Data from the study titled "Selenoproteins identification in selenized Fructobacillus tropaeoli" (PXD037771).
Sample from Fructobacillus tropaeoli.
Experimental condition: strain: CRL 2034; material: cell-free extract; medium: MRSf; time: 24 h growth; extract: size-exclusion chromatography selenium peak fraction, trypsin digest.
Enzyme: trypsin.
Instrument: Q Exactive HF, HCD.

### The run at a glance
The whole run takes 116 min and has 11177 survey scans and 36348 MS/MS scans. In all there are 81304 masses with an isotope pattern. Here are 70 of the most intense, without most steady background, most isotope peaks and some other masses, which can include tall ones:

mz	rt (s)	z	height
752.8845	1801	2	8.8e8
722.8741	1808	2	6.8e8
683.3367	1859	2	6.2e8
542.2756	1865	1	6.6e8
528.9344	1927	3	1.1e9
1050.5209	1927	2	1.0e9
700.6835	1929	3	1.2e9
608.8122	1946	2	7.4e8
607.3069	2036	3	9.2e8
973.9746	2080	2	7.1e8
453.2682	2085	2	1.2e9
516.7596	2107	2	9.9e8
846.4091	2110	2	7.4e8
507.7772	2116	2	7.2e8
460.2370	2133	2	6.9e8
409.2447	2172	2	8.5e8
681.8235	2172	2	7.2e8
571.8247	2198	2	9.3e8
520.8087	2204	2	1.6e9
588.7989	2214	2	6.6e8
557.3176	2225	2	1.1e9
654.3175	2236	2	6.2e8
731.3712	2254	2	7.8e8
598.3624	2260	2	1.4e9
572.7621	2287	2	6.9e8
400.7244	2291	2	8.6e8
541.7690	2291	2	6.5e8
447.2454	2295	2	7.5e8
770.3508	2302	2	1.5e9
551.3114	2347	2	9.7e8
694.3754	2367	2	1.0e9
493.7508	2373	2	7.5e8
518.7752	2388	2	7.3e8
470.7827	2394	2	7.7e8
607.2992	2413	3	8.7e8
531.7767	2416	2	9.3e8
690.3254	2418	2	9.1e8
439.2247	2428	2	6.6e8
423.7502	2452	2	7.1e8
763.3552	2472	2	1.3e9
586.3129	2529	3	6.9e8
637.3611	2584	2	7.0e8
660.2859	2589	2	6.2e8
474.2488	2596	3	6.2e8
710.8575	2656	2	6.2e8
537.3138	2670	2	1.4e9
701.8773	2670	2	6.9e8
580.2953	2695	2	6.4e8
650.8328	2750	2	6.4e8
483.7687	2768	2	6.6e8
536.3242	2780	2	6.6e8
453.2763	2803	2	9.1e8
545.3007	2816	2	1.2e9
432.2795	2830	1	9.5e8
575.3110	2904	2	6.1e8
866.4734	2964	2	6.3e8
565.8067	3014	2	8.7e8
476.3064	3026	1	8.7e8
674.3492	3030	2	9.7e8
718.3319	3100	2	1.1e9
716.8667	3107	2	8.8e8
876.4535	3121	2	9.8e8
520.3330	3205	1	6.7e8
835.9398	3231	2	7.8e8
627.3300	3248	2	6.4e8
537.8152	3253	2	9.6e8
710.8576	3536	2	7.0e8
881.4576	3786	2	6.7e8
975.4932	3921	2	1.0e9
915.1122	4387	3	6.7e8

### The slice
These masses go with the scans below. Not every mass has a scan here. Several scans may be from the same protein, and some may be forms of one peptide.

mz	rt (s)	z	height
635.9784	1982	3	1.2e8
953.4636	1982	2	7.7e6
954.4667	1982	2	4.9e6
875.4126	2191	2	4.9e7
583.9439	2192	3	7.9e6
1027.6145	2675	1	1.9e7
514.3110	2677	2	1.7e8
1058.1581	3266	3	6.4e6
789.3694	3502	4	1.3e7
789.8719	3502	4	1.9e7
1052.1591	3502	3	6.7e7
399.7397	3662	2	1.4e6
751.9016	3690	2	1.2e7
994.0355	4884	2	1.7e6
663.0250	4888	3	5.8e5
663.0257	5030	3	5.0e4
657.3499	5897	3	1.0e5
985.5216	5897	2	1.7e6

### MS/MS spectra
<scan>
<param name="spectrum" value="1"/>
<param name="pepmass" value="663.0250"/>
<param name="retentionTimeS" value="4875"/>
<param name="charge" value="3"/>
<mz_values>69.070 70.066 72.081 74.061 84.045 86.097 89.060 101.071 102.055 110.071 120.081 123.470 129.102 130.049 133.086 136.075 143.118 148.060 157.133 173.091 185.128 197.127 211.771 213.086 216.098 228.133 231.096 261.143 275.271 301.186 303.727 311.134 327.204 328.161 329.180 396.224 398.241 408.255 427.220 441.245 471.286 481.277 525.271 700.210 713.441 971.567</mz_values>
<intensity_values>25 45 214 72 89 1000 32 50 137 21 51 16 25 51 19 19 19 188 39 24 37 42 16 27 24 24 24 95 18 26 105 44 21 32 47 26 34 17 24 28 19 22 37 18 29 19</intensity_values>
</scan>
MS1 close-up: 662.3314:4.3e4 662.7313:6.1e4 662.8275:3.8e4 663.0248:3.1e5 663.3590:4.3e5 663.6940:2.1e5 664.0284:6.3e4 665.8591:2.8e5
Assignments:
mz,ion
148.060,y1
261.143,y2
328.161,b3
441.245,b4
130.049,y1-18
311.134,b3-17
525.271,b5-17
101.071,a1
157.133,AL-28 internal
185.128,AL internal
213.086,TE-18 internal
216.098,TGG internal
228.133,GGL internal
231.096,TE internal
327.204,GGLV internal
329.180,ITGG internal
72.081,Imm-V
74.061,Imm-T
84.045,Imm-E-18
86.097,Imm-L/I
102.055,Imm-E
Matches:
#1 QAQITTEITEITGGLVALE, probability 60%
Protein: ATP synthase gamma chain (atpG, A0A3F3HCD2), if the peptide is right

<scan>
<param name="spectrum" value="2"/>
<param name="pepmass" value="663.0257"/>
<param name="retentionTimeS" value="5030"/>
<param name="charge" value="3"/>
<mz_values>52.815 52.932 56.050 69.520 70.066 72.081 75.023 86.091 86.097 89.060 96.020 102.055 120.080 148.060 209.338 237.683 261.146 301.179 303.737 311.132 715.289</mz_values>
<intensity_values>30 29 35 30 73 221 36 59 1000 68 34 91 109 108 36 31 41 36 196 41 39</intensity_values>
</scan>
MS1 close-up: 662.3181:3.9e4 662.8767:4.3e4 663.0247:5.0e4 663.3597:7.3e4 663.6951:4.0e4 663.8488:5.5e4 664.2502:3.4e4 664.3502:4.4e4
Assignments:
mz,ion
148.060,y1
261.146,y2
311.132,b3-17
72.081,Imm-V
86.097,Imm-L/I
102.055,Imm-E
Matches:
#1 QAQITTEITEITGGLVALE, probability 60%
Protein: ATP synthase gamma chain (atpG, A0A3F3HCD2), if the peptide is right

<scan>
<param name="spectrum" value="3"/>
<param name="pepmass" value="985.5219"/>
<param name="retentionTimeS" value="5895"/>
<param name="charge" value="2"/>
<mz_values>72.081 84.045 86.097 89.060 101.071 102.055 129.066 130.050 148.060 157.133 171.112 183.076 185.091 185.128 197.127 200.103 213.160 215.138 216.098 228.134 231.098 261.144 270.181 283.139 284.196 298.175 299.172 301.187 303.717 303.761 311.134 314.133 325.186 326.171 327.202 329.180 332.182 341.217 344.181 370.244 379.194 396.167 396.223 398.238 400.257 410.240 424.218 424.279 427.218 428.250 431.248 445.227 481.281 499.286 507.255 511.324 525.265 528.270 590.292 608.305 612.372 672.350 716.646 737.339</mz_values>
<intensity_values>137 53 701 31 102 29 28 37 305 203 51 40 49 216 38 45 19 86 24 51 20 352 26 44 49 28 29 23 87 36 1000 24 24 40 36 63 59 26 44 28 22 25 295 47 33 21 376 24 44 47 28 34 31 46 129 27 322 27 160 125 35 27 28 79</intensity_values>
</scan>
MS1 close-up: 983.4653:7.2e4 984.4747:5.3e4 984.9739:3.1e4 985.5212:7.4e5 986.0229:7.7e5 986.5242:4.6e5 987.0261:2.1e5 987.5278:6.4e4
Assignments:
mz,ion
148.060,y1
261.144,y2
332.182,y3
431.248,y4
183.076,b2
311.134,b3
424.218,b4
525.265,b5
130.050,y1-18
507.255,b5-18
608.305,b6-18
737.339,b7-18
84.045,a1
283.139,a3
396.223,a4
157.133,AL-28 internal
171.112,GL internal
185.128,AL internal
197.127,IT-18 internal
200.103,AQ internal
213.160,LV internal
215.138,IT internal
216.098,TGG internal
228.134,GGL internal
231.098,TE internal
270.181,GLV internal
284.196,LVA internal
326.171,TEI-18 internal
327.202,GGLV internal
329.180,ITGG internal
341.217,GLVA internal
344.181,TEI internal
445.227,ITTE internal
72.081,Imm-V
86.097,Imm-L/I
101.071,Imm-Q
102.055,Imm-E
Matches:
#1 (-17.03)-QAQITTEITEITGGLVALE, probability 90%
Protein: ATP synthase gamma chain (atpG, A0A3F3HCD2)

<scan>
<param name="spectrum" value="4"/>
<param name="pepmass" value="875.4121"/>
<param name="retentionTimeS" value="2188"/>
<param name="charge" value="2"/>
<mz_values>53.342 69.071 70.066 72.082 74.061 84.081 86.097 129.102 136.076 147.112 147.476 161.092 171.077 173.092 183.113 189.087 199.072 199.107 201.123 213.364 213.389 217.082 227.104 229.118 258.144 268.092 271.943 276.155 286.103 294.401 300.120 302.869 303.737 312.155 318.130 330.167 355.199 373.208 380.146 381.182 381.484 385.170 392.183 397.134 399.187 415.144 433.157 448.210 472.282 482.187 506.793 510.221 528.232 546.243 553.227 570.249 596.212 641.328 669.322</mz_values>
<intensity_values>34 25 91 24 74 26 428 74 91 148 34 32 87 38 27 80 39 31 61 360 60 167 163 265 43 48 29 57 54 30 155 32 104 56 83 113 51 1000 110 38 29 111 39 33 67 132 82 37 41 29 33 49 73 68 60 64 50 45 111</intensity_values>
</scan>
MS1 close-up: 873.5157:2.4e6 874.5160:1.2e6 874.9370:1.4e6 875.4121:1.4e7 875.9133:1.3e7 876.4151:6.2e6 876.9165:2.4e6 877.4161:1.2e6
Assignments:
mz,ion
147.112,y1
276.155,y2
373.208,y3
472.282,y4
229.118,b2
330.167,b3
546.243,b5
129.102,y1-18
258.144,y2-18
355.199,y3-18
312.155,b3-18
399.187,b4-18
528.232,b5-18
201.123,a2
161.092,TS-28 internal
171.077,TS-18 internal
189.087,TS internal
199.072,DT-18 internal
199.107,PT internal
217.082,DT internal
227.104,PE internal
300.120,TSE-18 internal
318.130,TSE internal
380.146,SEY internal
385.170,PTGE internal
433.157,DTSE internal
570.249,PTGENA internal
70.066,Imm-P
72.082,Imm-V
74.061,Imm-T
84.081,Imm-K-17
86.097,Imm-L/I
136.076,Imm-Y
Matches:
#1 IDTSEYPTGENAVPEK, probability 90%
Protein: Small membrane protein (FTRO_0020100, A0A3F3GZ73)

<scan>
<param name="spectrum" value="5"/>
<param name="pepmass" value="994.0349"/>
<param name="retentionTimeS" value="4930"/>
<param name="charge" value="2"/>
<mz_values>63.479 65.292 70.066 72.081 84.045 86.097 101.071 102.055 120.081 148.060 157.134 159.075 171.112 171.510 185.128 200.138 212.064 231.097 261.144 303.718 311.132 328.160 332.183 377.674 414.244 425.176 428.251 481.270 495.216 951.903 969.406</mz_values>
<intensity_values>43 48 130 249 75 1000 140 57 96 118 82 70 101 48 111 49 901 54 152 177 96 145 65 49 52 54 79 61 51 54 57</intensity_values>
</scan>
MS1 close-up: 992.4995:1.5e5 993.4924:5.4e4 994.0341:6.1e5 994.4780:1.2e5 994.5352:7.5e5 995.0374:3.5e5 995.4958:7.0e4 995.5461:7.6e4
Against scan 3, this peptide measures about 17.03 Da heavier. The peaks in common include that scan's y1, y2 and y3. Moved by the same mass: scan 3's b3 to 328.160.
Assignments:
mz,ion
148.060,y1
261.144,y2
332.183,y3
328.160,b3
311.132,b3-17
101.071,a1
157.134,AL-28 internal
159.075,TG internal
171.112,GL internal
185.128,AL internal
231.097,TE internal
72.081,Imm-V
84.045,Imm-E-18
86.097,Imm-L/I
102.055,Imm-E
Matches:
#1 QAQITTEITEITGGLVALE, probability 60%
Protein: ATP synthase gamma chain (atpG, A0A3F3HCD2), if the peptide is right

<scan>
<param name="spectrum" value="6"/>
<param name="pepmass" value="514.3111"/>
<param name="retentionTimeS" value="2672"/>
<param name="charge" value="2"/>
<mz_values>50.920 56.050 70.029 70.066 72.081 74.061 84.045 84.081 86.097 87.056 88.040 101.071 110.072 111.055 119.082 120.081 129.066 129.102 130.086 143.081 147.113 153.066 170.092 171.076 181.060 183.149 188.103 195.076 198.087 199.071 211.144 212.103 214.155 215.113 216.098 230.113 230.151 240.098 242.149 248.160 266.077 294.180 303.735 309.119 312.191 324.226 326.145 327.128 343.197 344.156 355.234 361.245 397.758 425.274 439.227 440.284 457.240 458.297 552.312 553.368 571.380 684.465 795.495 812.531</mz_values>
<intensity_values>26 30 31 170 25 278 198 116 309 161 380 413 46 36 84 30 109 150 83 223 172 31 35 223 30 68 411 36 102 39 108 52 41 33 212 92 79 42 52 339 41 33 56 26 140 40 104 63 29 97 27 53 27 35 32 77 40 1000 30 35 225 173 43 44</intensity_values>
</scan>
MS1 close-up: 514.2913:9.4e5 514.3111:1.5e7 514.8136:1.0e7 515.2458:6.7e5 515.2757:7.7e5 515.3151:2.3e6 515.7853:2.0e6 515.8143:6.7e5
Assignments:
mz,ion
147.113,y1
248.160,y2
361.245,y3
458.297,y4
571.380,y5
684.465,y6
812.531,y7
216.098,b2
344.156,b3
457.240,b4
129.102,y1-18
130.086,y1-17
230.151,y2-18
440.284,y4-18
553.368,y5-18
795.495,y7-17
397.758,y7-18(2+)
198.087,b2-18
199.071,b2-17
326.145,b3-18
327.128,b3-17
439.227,b4-18
552.312,b5-18
87.056,a1
188.103,a2
183.149,LP-28 internal
211.144,LP internal
212.103,TQ-18 internal
214.155,QL-28 internal
230.113,TQ internal
242.149,QL internal
294.180,PLT-18 internal
312.191,PLT internal
324.226,LLP internal
343.197,TQL internal
355.234,QLL internal
425.274,LPLT internal
70.066,Imm-P
74.061,Imm-T
84.045,Imm-Q-17
84.081,Imm-K-17
86.097,Imm-L/I
101.071,Imm-Q
Matches:
#1 NTQLLPLTK, probability 99%
Protein: ATP synthase gamma chain (atpG, A0A3F3HCD2)

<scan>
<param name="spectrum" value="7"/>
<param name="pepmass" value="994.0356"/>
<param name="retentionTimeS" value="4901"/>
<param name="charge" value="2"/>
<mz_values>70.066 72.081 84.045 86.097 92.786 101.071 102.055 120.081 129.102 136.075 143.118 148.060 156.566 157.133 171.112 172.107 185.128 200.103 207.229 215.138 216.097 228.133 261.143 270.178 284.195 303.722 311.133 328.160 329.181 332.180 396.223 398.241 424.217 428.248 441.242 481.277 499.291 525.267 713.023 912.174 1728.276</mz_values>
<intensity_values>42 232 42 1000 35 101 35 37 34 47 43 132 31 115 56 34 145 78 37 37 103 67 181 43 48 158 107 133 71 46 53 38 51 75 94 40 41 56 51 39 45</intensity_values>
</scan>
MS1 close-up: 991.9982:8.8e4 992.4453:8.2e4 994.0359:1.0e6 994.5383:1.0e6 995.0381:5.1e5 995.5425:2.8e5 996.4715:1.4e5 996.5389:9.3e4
Against scan 3, the neutral mass is about 17.03 Da heavier. Shared peaks include scan 3's y1, y2 and y3. Moved by the same mass: that scan's b2 to 200.103, b3 to 328.160, b4 to 441.242.
Assignments:
mz,ion
148.060,y1
261.143,y2
332.180,y3
200.103,b2
328.160,b3
441.242,b4
311.133,b3-17
424.217,b4-17
525.267,b5-17
101.071,a1
172.107,a2
143.118,GL-28 internal
157.133,AL-28 internal
171.112,GL internal
185.128,AL internal
215.138,IT internal
216.097,TGG internal
228.133,GGL internal
270.178,GLV internal
284.195,LVA internal
329.181,ITGG internal
72.081,Imm-V
84.045,Imm-E-18
86.097,Imm-L/I
102.055,Imm-E
Matches:
#1 QAQITTEITEITGGLVALE, probability 90%
Protein: ATP synthase gamma chain (atpG, A0A3F3HCD2)

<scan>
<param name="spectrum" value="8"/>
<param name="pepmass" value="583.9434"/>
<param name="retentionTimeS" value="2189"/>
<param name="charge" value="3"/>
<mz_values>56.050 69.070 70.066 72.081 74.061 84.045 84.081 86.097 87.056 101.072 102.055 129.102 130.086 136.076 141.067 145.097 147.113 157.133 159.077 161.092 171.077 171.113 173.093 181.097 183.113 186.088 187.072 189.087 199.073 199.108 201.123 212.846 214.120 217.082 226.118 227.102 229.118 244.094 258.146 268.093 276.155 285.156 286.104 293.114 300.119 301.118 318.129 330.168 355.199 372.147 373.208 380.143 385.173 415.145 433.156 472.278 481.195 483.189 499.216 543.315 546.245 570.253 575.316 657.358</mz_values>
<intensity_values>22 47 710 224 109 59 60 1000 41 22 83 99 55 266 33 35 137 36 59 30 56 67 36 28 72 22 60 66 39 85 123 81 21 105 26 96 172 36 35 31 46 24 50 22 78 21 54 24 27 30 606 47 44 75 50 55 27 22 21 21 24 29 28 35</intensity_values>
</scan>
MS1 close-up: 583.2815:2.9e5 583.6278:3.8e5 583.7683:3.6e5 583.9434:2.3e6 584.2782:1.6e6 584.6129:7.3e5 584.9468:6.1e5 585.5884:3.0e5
Same neutral mass as scan 4, at another charge and at about the same time. The peaks in common include that scan's b2, b3, b5, y1, y2, y3 and y4.
Assignments:
mz,ion
147.113,y1
74.061,y1(2+)
276.155,y2
373.208,y3
472.278,y4
543.315,y5
657.358,y6
229.118,b2
330.168,b3
546.245,b5
129.102,y1-18
130.086,y1-17
258.146,y2-18
355.199,y3-18
201.123,a2
141.067,TG-18 internal
159.077,TG internal
161.092,TS-28 internal
171.077,TS-18 internal
171.113,AV internal
181.097,PT-18 internal
186.088,NA internal
187.072,GE internal
189.087,TS internal
199.073,DT-18 internal
199.108,PT internal
217.082,DT internal
227.102,PE internal
244.094,EN internal
285.156,NAV internal
293.114,EY internal
300.119,TSE-18 internal
318.129,TSE internal
380.143,SEY internal
385.173,PTGE internal
433.156,DTSE internal
481.195,TSEY internal
499.216,PTGEN internal
570.253,PTGENA internal
70.066,Imm-P
72.081,Imm-V
84.045,Imm-E-18
84.081,Imm-K-17
86.097,Imm-L/I
87.056,Imm-N
102.055,Imm-E
136.076,Imm-Y
Matches:
#1 IDTSEYPTGENAVPEK, probability 99%
Protein: Small membrane protein (FTRO_0020100, A0A3F3GZ73)

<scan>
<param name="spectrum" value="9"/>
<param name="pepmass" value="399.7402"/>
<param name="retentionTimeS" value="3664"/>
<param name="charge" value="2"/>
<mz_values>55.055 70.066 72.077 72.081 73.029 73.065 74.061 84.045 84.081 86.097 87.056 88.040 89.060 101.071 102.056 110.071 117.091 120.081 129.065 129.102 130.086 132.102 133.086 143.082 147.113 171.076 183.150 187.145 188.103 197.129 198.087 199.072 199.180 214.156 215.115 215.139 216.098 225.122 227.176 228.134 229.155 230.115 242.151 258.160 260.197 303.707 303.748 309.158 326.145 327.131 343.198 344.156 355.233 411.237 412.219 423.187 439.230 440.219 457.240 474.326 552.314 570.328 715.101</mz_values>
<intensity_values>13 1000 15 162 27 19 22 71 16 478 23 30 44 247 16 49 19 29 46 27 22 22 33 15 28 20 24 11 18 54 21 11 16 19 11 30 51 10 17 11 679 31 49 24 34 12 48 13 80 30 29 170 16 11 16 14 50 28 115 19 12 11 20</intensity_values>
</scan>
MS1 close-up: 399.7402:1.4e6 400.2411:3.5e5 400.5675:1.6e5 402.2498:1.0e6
Relative to scan 6, this peptide measures about 229.14 Da lighter. Shared peaks include that scan's b2, b3 and b4. Shifted by that mass: that scan's y3 to 132.102 (y1 here), y4 to 229.155 (y2 here).
Assignments:
mz,ion
132.102,y1
229.155,y2
216.098,b2
344.156,b3
457.240,b4
570.328,b5
198.087,b2-18
199.072,b2-17
326.145,b3-18
327.131,b3-17
439.230,b4-18
440.219,b4-17
552.314,b5-18
87.056,a1
188.103,a2
199.180,LL-28 internal
214.156,QL-28 internal
227.176,LL internal
230.115,TQ internal
242.151,QL internal
343.198,TQL internal
355.233,QLL internal
70.066,Imm-P
74.061,Imm-T
84.045,Imm-Q-17
86.097,Imm-L/I
101.071,Imm-Q
Matches:
#1 NTQLLPL, probability 95%
Protein: ATP synthase gamma chain (atpG, A0A3F3HCD2)

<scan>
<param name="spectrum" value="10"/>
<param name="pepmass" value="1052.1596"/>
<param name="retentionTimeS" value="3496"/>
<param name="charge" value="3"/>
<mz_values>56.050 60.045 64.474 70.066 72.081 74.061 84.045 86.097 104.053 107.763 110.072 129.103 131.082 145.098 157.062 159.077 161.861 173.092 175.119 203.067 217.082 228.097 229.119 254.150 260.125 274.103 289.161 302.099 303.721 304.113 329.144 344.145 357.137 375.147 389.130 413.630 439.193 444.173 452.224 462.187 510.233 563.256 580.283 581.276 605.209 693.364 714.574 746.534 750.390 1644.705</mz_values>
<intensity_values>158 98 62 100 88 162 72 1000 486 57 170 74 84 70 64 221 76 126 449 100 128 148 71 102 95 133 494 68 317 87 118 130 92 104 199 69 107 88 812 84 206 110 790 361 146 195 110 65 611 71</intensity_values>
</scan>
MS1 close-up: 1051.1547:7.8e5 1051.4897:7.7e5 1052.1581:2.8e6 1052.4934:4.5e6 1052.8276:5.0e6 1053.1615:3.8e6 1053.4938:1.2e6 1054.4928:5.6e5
Assignments:
mz,ion
175.119,y1
289.161,y2
452.224,y3
580.283,y4
693.364,y5
750.390,y6
173.092,b2
439.193,b4
510.233,b5
581.276,b6
563.256,b6-18
74.061,a1
145.098,a2
131.082,AS-28 internal
159.077,AS internal
203.067,DS internal
217.082,TD internal
229.119,DL internal
260.125,STA internal
274.103,DSA internal
302.099,ADD internal
304.113,TDS internal
344.145,DDL internal
389.130,DSAD internal
60.045,Imm-S
84.045,Imm-E-18
86.097,Imm-L/I
104.053,Imm-M
110.072,Imm-H
Matches:
#1 TAEHAASSTAMSSATDSADDLIGTLGLQYNR, probability 90%
Protein: ATP synthase gamma chain (atpG, A0A3F3HCD2)

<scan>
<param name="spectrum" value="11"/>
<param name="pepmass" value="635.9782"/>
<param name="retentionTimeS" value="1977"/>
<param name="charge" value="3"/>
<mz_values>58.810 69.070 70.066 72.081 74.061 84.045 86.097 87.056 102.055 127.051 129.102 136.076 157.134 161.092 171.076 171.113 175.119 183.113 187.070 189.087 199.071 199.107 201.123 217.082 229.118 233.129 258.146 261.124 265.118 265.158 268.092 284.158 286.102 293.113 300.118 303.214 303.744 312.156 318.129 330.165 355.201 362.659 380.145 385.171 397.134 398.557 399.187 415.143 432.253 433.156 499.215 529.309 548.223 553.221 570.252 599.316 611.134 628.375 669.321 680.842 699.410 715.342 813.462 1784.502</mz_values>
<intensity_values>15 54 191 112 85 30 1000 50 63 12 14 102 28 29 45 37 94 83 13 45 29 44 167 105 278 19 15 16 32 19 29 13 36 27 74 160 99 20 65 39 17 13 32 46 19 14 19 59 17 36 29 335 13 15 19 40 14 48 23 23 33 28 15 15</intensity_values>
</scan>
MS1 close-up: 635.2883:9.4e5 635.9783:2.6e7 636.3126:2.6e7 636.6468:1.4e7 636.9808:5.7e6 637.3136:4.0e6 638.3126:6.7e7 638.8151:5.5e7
Compared with scan 4, this peptide measures about 156.10 Da heavier. Recurring here: that scan's b2 and b3. Moved by the same mass: that scan's y1 to 303.214 (y2 here), y2 to 432.253 (y3 here), y3 to 529.309 (y4 here), y4 to 628.375 (y5 here).
Assignments:
mz,ion
175.119,y1
303.214,y2
432.253,y3
529.309,y4
265.158,y4(2+)
628.375,y5
699.410,y6
813.462,y7
599.316,y11(2+)
680.842,y12(2+)
229.118,b2
330.165,b3
312.156,b3-18
399.187,b4-18
201.123,a2
161.092,TS-28 internal
171.076,TS-18 internal
171.113,AV internal
187.070,GE internal
189.087,TS internal
199.071,DT-18 internal
199.107,PT internal
217.082,DT internal
233.129,YP-28 internal
258.146,EK internal
261.124,YP internal
265.118,EY-28 internal
293.113,EY internal
300.118,TSE-18 internal
318.129,TSE internal
380.145,SEY internal
385.171,PTGE internal
433.156,DTSE internal
499.215,PTGEN internal
570.252,PTGENA internal
70.066,Imm-P
72.081,Imm-V
74.061,Imm-T
84.045,Imm-E-18
86.097,Imm-L/I
87.056,Imm-N
102.055,Imm-E
136.076,Imm-Y
Matches:
#1 IDTSEYPTGENAVPEKR, probability 99%
Protein: Small membrane protein (FTRO_0020100, A0A3F3GZ73)

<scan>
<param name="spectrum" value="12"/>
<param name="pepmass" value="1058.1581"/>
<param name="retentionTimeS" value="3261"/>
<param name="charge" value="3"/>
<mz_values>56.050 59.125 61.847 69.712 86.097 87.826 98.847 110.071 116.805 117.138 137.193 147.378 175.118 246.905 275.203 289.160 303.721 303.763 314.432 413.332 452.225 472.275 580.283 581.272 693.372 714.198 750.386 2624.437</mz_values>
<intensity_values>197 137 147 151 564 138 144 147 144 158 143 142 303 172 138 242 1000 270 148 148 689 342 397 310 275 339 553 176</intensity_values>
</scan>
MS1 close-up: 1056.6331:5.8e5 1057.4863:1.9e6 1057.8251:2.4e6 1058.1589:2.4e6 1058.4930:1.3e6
Assignments:
mz,ion
175.118,y1
289.160,y2
452.225,y3
580.283,y4
693.372,y5
750.386,y6
581.272,b6
86.097,Imm-L/I
110.071,Imm-H
Matches:
#1 TAEHAASSTAM(+15.99)SSATDSADDLIGTLGLQYNR picked at isotope +2, probability 60%
Protein: ATP synthase gamma chain (atpG, A0A3F3HCD2), if the peptide is right

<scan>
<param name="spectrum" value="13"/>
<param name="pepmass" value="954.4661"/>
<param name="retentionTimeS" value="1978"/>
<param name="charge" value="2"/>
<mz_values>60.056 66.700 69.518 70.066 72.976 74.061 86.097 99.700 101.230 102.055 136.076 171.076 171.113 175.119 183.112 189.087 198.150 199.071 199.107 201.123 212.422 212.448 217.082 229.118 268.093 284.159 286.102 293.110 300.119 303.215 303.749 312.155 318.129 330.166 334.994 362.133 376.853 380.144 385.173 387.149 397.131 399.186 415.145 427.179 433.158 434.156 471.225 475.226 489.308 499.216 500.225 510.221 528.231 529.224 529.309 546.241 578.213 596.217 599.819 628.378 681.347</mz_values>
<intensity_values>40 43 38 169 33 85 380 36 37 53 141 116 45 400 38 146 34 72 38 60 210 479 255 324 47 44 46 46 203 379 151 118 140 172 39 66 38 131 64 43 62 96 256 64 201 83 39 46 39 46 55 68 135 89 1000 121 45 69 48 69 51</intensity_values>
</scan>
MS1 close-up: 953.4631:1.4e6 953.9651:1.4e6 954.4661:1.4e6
Assignments:
mz,ion
175.119,y1
303.215,y2
529.309,y4
628.378,y5
229.118,b2
330.166,b3
546.241,b5
312.155,b3-18
399.186,b4-18
528.231,b5-18
201.123,a2
171.076,TS-18 internal
171.113,AV internal
189.087,TS internal
199.071,DT-18 internal
199.107,PT internal
217.082,DT internal
300.119,TSE-18 internal
318.129,TSE internal
362.133,SEY-18 internal
380.144,SEY internal
385.173,PTGE internal
433.158,DTSE internal
499.216,PTGEN internal
70.066,Imm-P
74.061,Imm-T
86.097,Imm-L/I
102.055,Imm-E
136.076,Imm-Y
Matches:
#1 IDTSEYPTGENAVPEKR picked at isotope +2, probability 80%
Protein: Small membrane protein (FTRO_0020100, A0A3F3GZ73), if the peptide is right

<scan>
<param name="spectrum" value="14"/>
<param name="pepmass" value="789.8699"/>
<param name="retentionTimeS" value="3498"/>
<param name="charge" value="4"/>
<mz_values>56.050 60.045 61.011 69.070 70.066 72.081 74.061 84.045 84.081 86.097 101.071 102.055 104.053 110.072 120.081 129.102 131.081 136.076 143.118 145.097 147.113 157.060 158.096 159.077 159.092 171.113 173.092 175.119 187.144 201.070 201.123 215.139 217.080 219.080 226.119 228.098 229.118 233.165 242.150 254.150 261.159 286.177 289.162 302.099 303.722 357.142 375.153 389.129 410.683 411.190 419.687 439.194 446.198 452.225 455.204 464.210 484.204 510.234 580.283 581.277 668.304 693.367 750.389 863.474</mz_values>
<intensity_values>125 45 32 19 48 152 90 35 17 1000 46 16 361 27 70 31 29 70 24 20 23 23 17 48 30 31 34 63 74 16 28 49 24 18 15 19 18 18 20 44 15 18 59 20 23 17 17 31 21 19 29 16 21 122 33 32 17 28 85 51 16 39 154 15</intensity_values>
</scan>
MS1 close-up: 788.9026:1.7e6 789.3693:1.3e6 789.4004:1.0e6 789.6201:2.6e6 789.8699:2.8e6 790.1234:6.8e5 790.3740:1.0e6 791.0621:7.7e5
Assignments:
mz,ion
175.119,y1
289.162,y2
452.225,y3
580.283,y4
693.367,y5
750.389,y6
863.474,y7
173.092,b2
439.194,b4
510.234,b5
668.304,b7
464.210,b10(2+)
419.687,b9-18(2+)
455.204,b10-18(2+)
74.061,a1
145.097,a2
131.081,AS-28 internal
143.118,IG-28 internal
159.077,AS internal
171.113,IG internal
187.144,TL-28 internal
201.070,MS-18 internal
201.123,DL-28 internal
215.139,TL internal
217.080,TD internal
219.080,MS internal
229.118,DL internal
242.150,LQ internal
302.099,ADD internal
375.153,SATD internal
389.129,DSAD internal
60.045,Imm-S
84.045,Imm-E-18
86.097,Imm-L/I
101.071,Imm-Q
102.055,Imm-E
104.053,Imm-M
110.072,Imm-H
136.076,Imm-Y
Matches:
#1 TAEHAASSTAMSSATDSADDLIGTLGLQYNR picked at isotope +2, probability 90%
Protein: ATP synthase gamma chain (atpG, A0A3F3HCD2)

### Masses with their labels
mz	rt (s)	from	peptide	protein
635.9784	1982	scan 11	IDTSEYPTGENAVPEKR	Small membrane protein (A0A3F3GZ73)
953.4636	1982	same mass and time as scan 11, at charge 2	IDTSEYPTGENAVPEKR	Small membrane protein (A0A3F3GZ73)
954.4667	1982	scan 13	IDTSEYPTGENAVPEKR picked at isotope +2 (uncertain)	Small membrane protein (A0A3F3GZ73), if the peptide is right
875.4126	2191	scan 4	IDTSEYPTGENAVPEK	Small membrane protein (A0A3F3GZ73)
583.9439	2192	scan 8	IDTSEYPTGENAVPEK	Small membrane protein (A0A3F3GZ73)
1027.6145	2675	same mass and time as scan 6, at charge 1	NTQLLPLTK	atpG
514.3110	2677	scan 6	NTQLLPLTK	atpG
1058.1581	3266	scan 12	TAEHAASSTAM(+15.99)SSATDSADDLIGTLGLQYNR picked at isotope +2 (uncertain)	atpG, if the peptide is right
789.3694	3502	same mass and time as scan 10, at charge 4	TAEHAASSTAMSSATDSADDLIGTLGLQYNR	atpG
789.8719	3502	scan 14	TAEHAASSTAMSSATDSADDLIGTLGLQYNR picked at isotope +2	atpG
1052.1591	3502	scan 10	TAEHAASSTAMSSATDSADDLIGTLGLQYNR	atpG
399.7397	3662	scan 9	NTQLLPL	atpG
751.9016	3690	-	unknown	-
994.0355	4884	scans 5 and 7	QAQITTEITEITGGLVALE	atpG
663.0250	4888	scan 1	QAQITTEITEITGGLVALE (uncertain)	atpG, if the peptide is right
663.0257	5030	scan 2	QAQITTEITEITGGLVALE (uncertain)	atpG, if the peptide is right
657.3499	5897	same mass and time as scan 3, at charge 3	(-17.03)-QAQITTEITEITGGLVALE	atpG
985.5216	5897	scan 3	(-17.03)-QAQITTEITEITGGLVALE	atpG

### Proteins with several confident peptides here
- Scans 3, 6, 7, 9, 10 and 14: 4 peptides of ATP synthase gamma chain (atpG, A0A3F3HCD2). These scans cover residues 190-198, 252-282 and 285-303 of its 303 residues. Scans 1, 2, 5 and 12 may belong here too.
- Scans 4, 8 and 11: 2 peptides of Small membrane protein (FTRO_0020100, A0A3F3GZ73). These scans cover residues 22-38 of its 123 residues. Scan 13 may belong here too.